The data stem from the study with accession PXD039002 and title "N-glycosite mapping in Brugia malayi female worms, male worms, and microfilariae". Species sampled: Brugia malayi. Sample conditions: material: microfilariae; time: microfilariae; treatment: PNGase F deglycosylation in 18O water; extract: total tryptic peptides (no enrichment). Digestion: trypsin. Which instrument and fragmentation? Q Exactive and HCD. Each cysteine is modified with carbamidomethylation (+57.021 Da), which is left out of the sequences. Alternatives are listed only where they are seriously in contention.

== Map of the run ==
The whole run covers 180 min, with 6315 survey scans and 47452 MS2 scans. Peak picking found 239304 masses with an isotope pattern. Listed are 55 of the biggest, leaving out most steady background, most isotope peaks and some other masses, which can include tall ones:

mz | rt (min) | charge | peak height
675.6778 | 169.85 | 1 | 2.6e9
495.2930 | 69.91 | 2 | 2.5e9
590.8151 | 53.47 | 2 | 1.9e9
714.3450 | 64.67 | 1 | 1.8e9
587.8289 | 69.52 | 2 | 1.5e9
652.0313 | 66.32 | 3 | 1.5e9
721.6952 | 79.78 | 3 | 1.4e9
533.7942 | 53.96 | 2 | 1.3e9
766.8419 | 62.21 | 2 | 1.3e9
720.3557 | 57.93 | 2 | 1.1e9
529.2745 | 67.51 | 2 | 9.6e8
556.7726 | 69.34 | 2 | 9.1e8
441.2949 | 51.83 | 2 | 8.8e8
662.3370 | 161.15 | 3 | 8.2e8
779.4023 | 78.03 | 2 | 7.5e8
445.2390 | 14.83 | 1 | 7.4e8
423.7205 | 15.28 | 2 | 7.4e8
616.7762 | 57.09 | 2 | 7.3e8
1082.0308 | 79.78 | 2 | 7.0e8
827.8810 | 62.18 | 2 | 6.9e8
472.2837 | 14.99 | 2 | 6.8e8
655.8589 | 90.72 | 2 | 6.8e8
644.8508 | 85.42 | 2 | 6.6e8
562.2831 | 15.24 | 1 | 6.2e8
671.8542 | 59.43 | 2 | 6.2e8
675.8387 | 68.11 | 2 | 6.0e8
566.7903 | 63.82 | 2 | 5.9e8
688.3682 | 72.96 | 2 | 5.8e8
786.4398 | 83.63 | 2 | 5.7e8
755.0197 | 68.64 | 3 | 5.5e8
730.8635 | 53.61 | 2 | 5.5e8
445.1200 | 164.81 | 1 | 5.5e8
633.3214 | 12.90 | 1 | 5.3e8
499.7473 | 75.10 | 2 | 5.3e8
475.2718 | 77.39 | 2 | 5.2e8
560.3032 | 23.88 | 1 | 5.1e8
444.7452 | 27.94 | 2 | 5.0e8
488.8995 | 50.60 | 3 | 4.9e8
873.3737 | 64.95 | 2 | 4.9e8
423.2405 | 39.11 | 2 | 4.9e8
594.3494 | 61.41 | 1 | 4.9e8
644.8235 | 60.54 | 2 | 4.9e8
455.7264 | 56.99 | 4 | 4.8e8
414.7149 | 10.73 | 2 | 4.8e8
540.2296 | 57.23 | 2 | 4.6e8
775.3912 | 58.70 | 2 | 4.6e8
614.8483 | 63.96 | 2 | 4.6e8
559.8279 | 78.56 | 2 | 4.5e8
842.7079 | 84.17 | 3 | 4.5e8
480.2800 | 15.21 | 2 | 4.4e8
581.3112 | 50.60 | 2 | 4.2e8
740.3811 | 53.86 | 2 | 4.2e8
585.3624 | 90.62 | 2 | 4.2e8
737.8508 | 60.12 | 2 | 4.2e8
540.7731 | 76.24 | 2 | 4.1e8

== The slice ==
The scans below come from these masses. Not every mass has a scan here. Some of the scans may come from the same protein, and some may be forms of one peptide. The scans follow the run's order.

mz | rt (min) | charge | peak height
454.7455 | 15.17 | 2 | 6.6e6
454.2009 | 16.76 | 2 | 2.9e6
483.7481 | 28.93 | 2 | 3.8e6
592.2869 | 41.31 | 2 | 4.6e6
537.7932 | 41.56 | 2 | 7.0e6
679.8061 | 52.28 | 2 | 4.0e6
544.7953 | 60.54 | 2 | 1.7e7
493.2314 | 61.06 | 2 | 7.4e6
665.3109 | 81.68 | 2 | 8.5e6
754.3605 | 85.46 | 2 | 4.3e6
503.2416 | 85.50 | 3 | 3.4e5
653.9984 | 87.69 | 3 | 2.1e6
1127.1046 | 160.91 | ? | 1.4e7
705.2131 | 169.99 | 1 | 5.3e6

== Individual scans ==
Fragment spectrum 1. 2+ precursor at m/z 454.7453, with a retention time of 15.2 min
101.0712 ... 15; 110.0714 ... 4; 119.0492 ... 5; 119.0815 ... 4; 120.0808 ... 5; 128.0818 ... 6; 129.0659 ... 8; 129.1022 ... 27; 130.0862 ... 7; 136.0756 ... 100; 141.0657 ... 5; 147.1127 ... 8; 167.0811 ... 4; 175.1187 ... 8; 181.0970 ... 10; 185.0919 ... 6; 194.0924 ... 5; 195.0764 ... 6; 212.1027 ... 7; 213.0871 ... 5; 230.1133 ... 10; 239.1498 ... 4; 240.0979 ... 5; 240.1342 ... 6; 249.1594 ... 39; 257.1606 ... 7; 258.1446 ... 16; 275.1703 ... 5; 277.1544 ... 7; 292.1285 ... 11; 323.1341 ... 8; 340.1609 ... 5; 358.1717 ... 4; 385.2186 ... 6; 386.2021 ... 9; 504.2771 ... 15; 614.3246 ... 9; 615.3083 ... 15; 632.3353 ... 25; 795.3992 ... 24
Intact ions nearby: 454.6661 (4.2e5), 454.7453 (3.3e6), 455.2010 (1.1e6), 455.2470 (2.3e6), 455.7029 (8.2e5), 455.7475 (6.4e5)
Fragment matches: y1 at 147.1127, y2 at 275.1703, y4 at 504.2771, y5 at 632.3353, y6 at 795.3992, b2 at 277.1544, y1-H2O at 129.1022, y1-NH3 at 130.0862, y2-H2O at 257.1606, y2-NH3 at 258.1446, y3-H2O at 385.2186, y3-NH3 at 386.2021, y5-H2O at 614.3246, y5-NH3 at 615.3083, a2 at 249.1594, internal QT-H2O at 212.1027, internal QT at 230.1133, internal YQ at 292.1285, internal QTQ-H2O at 340.1609, internal QTQ at 358.1717, Imm-Q at 101.0712, Imm-Y at 136.0756
Assignment: IYQTQQK
P(correct): 0.99
Other contenders: -

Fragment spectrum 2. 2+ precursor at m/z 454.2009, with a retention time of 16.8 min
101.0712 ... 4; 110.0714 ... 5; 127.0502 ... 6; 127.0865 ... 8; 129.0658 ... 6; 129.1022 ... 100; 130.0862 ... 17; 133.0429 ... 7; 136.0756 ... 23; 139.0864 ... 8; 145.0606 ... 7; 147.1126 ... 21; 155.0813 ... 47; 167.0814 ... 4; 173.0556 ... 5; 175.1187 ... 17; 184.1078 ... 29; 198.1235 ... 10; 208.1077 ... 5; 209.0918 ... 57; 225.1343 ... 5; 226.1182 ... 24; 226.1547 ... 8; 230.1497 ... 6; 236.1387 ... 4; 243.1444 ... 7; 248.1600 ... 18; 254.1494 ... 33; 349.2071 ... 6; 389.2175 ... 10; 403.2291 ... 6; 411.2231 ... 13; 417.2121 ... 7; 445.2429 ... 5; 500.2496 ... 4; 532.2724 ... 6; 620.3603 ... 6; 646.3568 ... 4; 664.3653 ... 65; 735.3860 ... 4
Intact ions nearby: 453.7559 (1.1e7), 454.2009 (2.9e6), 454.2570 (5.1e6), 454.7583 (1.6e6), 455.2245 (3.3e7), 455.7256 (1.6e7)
Fragment matches: y1 at 175.1187, y3 at 403.2291, y4 at 532.2724, a1 at 133.0429, Imm-Q at 101.0712
Assignment: CSQELDR
P(correct): 0.60
Other contenders: something else - 0.40

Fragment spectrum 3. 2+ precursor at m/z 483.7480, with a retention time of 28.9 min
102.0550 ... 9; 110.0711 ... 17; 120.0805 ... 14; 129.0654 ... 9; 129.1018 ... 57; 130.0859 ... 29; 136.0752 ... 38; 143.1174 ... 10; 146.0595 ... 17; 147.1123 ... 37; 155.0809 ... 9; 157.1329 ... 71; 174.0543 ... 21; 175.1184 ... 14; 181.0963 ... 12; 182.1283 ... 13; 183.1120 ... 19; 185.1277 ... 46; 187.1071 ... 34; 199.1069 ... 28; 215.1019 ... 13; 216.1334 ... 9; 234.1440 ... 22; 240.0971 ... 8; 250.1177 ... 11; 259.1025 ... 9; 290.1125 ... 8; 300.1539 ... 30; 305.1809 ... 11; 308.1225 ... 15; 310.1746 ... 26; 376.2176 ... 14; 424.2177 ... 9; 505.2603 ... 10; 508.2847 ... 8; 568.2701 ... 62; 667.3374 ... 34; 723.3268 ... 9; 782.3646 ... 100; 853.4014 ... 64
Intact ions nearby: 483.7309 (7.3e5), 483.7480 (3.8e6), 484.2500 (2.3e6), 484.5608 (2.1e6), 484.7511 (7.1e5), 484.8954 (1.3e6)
Fragment matches: y1 at 147.1123, y2 at 310.1746, y3 at 424.2177, y5 at 568.2701, y6 at 667.3374, y7 at 782.3646, y8 at 853.4014, b2 at 185.1277, b3 at 300.1539, y1-H2O at 129.1018, y1-NH3 at 130.0859, a2 at 157.1329, internal DV-CO at 187.1071, internal DV at 215.1019, internal GSN at 259.1025, Imm-Y at 136.0752
Assignment: IADVGSNYK
P(correct): 0.99
Other contenders: -

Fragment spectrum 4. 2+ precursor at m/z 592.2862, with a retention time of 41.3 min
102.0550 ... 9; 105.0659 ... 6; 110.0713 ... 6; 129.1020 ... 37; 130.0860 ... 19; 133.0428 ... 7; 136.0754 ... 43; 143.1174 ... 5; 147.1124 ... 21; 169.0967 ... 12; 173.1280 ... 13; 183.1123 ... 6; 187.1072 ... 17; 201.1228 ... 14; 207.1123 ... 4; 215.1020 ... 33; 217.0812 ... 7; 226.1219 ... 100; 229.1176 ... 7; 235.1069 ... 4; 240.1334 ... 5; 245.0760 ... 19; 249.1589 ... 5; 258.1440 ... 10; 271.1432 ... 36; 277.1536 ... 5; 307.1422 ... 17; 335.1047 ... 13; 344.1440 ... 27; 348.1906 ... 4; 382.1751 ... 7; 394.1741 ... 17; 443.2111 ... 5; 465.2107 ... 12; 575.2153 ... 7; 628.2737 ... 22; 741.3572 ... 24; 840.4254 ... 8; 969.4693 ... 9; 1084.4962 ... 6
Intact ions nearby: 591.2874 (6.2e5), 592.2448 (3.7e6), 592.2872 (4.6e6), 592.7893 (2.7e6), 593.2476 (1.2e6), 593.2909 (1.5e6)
Fragment matches: y1 at 147.1124, y2 at 307.1422, y3 at 394.1741, y4 at 465.2107, y5 at 628.2737, y6 at 741.3572, y7 at 840.4254, y8 at 969.4693, y9 at 1084.4962, b2 at 215.1020, b3 at 344.1440, b4 at 443.2111, y1-H2O at 129.1020, y1-NH3 at 130.0860, a2 at 187.1072, internal EV-CO at 201.1228, internal YA-CO at 207.1123, internal DE-CO at 217.0812, internal EV at 229.1176, internal YA at 235.1069, internal DE at 245.0760, internal LY-CO at 249.1589, internal LY at 277.1536, internal LYA at 348.1906, Imm-E at 102.0550, Imm-C(cam) at 133.0428, Imm-Y at 136.0754
Assignment: VDEVLYASCK
P(correct): 0.99
Other contenders: -

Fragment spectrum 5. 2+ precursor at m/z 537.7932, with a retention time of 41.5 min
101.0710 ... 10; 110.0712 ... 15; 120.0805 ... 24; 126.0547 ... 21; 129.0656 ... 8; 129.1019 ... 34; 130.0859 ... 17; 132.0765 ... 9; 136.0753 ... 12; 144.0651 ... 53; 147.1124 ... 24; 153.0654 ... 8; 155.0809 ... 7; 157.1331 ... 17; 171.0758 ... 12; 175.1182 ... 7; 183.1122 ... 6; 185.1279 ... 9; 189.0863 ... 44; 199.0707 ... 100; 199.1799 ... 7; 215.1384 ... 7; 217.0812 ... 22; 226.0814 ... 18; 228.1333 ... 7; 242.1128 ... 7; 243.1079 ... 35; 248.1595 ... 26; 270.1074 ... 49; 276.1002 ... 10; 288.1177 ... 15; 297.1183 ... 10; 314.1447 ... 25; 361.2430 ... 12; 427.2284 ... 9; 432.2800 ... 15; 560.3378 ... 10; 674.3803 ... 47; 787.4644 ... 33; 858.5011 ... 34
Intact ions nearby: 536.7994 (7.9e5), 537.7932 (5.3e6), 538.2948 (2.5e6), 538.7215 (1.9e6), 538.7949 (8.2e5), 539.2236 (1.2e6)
Fragment matches: y1 at 147.1124, y2 at 248.1595, y3 at 361.2430, y4 at 432.2800, y5 at 560.3378, y6 at 674.3803, y7 at 787.4644, y8 at 858.5011, b2 at 217.0812, b3 at 288.1177, y1-H2O at 129.1019, y1-NH3 at 130.0859, b2-H2O at 199.0707, b3-H2O at 270.1074, a2 at 189.0863, internal AL-CO at 157.1331, internal AL at 185.1279, internal LT at 215.1384, internal LN at 228.1333, internal NQ at 243.1079, internal NQA at 314.1447, internal ALNQ at 427.2284, Imm-Q at 101.0710
Assignment: DTALNQALTK
P(correct): 0.99
Other contenders: -

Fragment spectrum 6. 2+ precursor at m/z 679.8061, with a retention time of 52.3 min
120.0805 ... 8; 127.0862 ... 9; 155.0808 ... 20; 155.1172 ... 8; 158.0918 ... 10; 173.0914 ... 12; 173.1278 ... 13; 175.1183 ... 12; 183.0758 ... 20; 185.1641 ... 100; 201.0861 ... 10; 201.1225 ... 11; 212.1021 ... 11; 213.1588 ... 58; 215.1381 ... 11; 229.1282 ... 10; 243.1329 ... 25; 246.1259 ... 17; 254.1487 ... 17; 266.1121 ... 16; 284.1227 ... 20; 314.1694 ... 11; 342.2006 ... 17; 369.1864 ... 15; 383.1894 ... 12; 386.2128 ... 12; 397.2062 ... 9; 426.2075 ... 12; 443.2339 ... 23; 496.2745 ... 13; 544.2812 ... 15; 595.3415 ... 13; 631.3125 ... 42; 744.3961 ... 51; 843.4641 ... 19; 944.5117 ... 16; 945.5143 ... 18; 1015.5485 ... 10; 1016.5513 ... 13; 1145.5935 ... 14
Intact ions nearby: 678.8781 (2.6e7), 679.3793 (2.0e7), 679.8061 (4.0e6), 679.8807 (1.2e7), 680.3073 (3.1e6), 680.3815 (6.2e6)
Fragment matches: a2 at 246.1259, Imm-F at 120.0805
Assignment: CLQEYFQQDK
P(correct): 0.60
Other contenders: something else - 0.40
Another precursor seems to contribute: VLEATVISTGPGGR (2+, m/z 678.88): y1 at 175.1183, b2 at 213.1588, b3 at 342.2006, y4 at 386.2128, y5 at 443.2339, y6 at 544.2812, y7 at 631.3125, y8 at 744.3961, y9 at 843.4641, y10 at 944.5117, y11 at 1015.5485

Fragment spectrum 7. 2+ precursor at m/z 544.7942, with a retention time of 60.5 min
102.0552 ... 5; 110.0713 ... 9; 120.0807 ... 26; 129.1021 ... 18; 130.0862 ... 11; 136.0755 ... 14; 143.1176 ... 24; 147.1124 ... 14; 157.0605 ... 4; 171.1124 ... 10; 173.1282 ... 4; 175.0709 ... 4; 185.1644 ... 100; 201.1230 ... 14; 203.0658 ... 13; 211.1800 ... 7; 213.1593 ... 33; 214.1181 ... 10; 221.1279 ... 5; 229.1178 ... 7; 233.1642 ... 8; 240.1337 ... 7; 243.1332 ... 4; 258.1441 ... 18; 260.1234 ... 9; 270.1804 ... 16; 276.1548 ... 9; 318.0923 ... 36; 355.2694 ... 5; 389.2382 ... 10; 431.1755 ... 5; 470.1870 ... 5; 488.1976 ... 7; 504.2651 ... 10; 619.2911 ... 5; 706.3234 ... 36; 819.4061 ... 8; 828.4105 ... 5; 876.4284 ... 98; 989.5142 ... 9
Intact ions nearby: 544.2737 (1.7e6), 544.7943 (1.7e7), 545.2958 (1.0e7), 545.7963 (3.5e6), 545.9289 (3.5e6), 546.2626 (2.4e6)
Fragment matches: y1 at 147.1124, y2 at 276.1548, y3 at 389.2382, y4 at 504.2651, y5 at 619.2911, y6 at 706.3234, y7 at 819.4061, y8 at 876.4284, y9 at 989.5142, b2 at 213.1593, b3 at 270.1804, y1-H2O at 129.1021, y1-NH3 at 130.0862, y2-H2O at 258.1441, a2 at 185.1644, internal LG-CO at 143.1176, internal LG at 171.1124, internal IS-CO at 173.1282, internal SD-CO at 175.0709, internal IS at 201.1230, internal SD at 203.0658, internal DL at 229.1178, internal LE at 243.1332, internal SDD at 318.0923, internal ISDD at 431.1755, Imm-E at 102.0552
Assignment: VLGISDDLEK
P(correct): 0.99
Other contenders: -

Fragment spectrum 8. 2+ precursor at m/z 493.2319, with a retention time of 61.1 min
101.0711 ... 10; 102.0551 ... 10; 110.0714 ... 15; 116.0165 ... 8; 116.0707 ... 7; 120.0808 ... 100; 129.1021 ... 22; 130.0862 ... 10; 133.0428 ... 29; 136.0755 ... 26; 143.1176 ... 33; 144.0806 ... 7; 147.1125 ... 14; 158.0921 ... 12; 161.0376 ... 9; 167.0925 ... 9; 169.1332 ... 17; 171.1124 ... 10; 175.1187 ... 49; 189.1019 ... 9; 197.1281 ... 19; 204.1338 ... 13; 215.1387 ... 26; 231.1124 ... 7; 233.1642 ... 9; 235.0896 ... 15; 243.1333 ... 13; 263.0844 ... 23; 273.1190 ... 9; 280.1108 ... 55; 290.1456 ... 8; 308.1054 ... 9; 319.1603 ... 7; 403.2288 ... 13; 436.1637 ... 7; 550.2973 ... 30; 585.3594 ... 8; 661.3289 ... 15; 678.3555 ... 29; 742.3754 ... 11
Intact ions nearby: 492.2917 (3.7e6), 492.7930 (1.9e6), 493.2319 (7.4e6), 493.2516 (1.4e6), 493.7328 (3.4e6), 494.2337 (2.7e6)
Fragment matches: y1 at 175.1187, y2 at 290.1456, y3 at 403.2288, y4 at 550.2973, y5 at 678.3555, b2 at 308.1054, b3 at 436.1637, y1-NH3 at 158.0921, y2-NH3 at 273.1190, y5-NH3 at 661.3289, a1 at 133.0428, a2 at 280.1108, Imm-Q at 101.0711, Imm-F at 120.0808
Assignment: CFQFLDR
P(correct): 0.99
Other contenders: -

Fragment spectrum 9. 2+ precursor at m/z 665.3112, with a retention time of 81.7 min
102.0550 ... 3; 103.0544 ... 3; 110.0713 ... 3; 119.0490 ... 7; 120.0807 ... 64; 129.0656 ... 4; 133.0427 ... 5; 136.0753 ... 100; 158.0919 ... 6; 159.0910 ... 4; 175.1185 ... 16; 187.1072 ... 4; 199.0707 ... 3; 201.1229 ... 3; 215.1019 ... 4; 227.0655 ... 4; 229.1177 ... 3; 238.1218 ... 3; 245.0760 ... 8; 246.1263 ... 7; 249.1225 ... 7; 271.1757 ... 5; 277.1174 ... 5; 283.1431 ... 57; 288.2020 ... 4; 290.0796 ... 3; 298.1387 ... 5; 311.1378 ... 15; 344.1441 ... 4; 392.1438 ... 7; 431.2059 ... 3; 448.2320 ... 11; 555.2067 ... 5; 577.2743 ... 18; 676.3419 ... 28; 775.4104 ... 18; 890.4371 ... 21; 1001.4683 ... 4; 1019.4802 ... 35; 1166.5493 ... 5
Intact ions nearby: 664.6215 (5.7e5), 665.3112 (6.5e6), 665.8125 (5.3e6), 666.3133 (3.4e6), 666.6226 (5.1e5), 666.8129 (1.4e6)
Fragment matches: y1 at 175.1185, y2 at 288.2020, y3 at 448.2320, y4 at 577.2743, y5 at 676.3419, y6 at 775.4104, y7 at 890.4371, y8 at 1019.4802, y9 at 1166.5493, b2 at 311.1378, b4 at 555.2067, y1-NH3 at 158.0919, y2-NH3 at 271.1757, y3-NH3 at 431.2059, y8-H2O at 1001.4683, a2 at 283.1431, internal DV-CO at 187.1072, internal VE-CO at 201.1229, internal DV at 215.1019, internal ED-H2O at 227.0655, internal VE at 229.1177, internal ED at 245.0760, internal FE-CO at 249.1225, internal FE at 277.1174, internal EC at 290.0796, internal EDV at 344.1441, internal FED at 392.1438, Imm-E at 102.0550, Imm-F at 120.0807, Imm-C(cam) at 133.0427, Imm-Y at 136.0753
Assignment: YFEDVVECLR
P(correct): 0.99
Other contenders: -

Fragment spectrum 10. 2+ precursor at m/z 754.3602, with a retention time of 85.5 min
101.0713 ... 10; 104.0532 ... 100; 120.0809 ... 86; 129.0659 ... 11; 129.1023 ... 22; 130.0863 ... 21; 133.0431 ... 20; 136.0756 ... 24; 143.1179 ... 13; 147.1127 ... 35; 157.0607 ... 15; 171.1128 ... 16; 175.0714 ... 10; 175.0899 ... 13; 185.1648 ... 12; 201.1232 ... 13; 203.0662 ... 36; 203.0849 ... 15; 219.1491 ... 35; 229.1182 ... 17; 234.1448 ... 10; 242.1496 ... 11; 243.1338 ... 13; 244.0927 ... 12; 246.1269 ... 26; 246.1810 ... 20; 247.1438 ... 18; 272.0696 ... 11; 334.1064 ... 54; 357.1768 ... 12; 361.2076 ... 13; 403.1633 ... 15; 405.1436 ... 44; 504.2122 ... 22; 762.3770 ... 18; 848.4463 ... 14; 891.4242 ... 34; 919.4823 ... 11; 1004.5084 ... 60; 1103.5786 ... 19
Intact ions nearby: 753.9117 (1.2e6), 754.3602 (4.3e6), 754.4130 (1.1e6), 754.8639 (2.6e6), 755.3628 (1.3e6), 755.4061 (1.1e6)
Fragment matches: y1 at 147.1127, y2 at 246.1810, y3 at 361.2076, y6 at 762.3770, y7 at 891.4242, y8 at 1004.5084, y9 at 1103.5786, b2 at 203.0662, b3 at 334.1064, b4 at 405.1436, b5 at 504.2122, y1-H2O at 129.1023, y1-NH3 at 130.0863, a2 at 175.0714, internal AV-CO at 143.1179, internal AV at 171.1128, internal MA-CO at 175.0899, internal MA at 203.0849, internal LQ at 242.1496, internal LE at 243.1338, internal QD at 244.0927, internal LQD at 357.1768, internal LEC at 403.1633, Imm-Q at 101.0713, Imm-M at 104.0532, Imm-C(cam) at 133.0431
Assignment: SDMAVLECLQDVK
P(correct): 0.99
Other contenders: -

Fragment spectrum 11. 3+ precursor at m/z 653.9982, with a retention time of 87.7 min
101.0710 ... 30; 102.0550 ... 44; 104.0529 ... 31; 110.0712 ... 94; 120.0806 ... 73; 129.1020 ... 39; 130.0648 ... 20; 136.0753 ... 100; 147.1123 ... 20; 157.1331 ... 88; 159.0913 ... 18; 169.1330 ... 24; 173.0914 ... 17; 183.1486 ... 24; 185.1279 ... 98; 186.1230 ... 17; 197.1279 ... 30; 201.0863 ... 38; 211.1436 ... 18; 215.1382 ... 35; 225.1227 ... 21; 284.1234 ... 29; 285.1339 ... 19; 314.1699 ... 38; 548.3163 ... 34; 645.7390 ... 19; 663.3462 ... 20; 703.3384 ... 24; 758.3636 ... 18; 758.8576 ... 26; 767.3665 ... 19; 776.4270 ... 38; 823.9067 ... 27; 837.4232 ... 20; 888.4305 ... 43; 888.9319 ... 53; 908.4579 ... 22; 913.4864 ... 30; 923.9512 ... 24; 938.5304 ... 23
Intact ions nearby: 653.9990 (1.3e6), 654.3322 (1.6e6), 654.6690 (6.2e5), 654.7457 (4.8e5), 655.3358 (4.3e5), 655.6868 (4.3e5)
Fragment matches: y4 at 548.3163, y5 at 663.3462, y6 at 776.4270, y7 at 913.4864, y11^2 at 703.3384, y12^2 at 767.3665, y13^2 at 823.9067, y14^2 at 888.4305, y15^2 at 923.9512, b2 at 185.1279, b3 at 314.1699, y12-H2O^2 at 758.3636, y12-NH3^2 at 758.8576, a2 at 157.1331, internal AE-CO at 173.0914, internal PL-CO at 183.1486, internal AE at 201.0863, internal PL at 211.1436, internal FH at 285.1339, Imm-Q at 101.0710, Imm-E at 102.0550, Imm-H at 110.0712, Imm-F at 120.0806, Imm-Y at 136.0753, y14^2 M+1 at 888.9319
Assignment: IAELQTEDFHLDRPLY
P(correct): 0.99
Other contenders: -

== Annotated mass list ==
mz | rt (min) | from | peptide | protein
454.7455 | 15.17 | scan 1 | IYQTQQK | Bm3368, isoform a (A0A0J9XWM0)
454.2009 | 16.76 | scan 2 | CSQELDR (uncertain) | Bm3368, isoform a (A0A0J9XWM0), if the peptide is right
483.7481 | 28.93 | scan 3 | IADVGSNYK | Bm3368, isoform a (A0A0J9XWM0)
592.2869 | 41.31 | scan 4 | VDEVLYASCK | Bm3368, isoform a (A0A0J9XWM0)
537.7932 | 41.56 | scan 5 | DTALNQALTK | Bm3368, isoform a (A0A0J9XWM0)
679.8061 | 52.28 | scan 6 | CLQEYFQQDK (uncertain) | Bm3368, isoform a (A0A0J9XWM0), if the peptide is right
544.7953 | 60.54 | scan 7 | VLGISDDLEK | Bm3368, isoform a (A0A0J9XWM0)
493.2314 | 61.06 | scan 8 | CFQFLDR | Bm3368, isoform a (A0A0J9XWM0)
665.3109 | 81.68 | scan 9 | YFEDVVECLR | Bm3368, isoform a (A0A0J9XWM0)
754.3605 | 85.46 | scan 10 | SDMAVLECLQDVK | Bm3368, isoform a (A0A0J9XWM0)
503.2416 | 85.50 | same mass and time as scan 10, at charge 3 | SDMAVLECLQDVK | Bm3368, isoform a (A0A0J9XWM0)
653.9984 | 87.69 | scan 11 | IAELQTEDFHLDRPLY | Bm3368, isoform a (A0A0J9XWM0)
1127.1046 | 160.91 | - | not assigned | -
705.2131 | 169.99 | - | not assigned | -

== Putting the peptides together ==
- Scans 1, 3, 4, 5, 7, 8, 9, 10 and 11: 9 peptides of Bm3368, isoform a (Bm3368, A0A0J9XWM0). These scans cover residues 105-117, 192-198, 255-261, 280-295, 479-497, 679-688, 784-793 and 842-851 of its 1195 residues. Scans 2 and 6 may belong here too.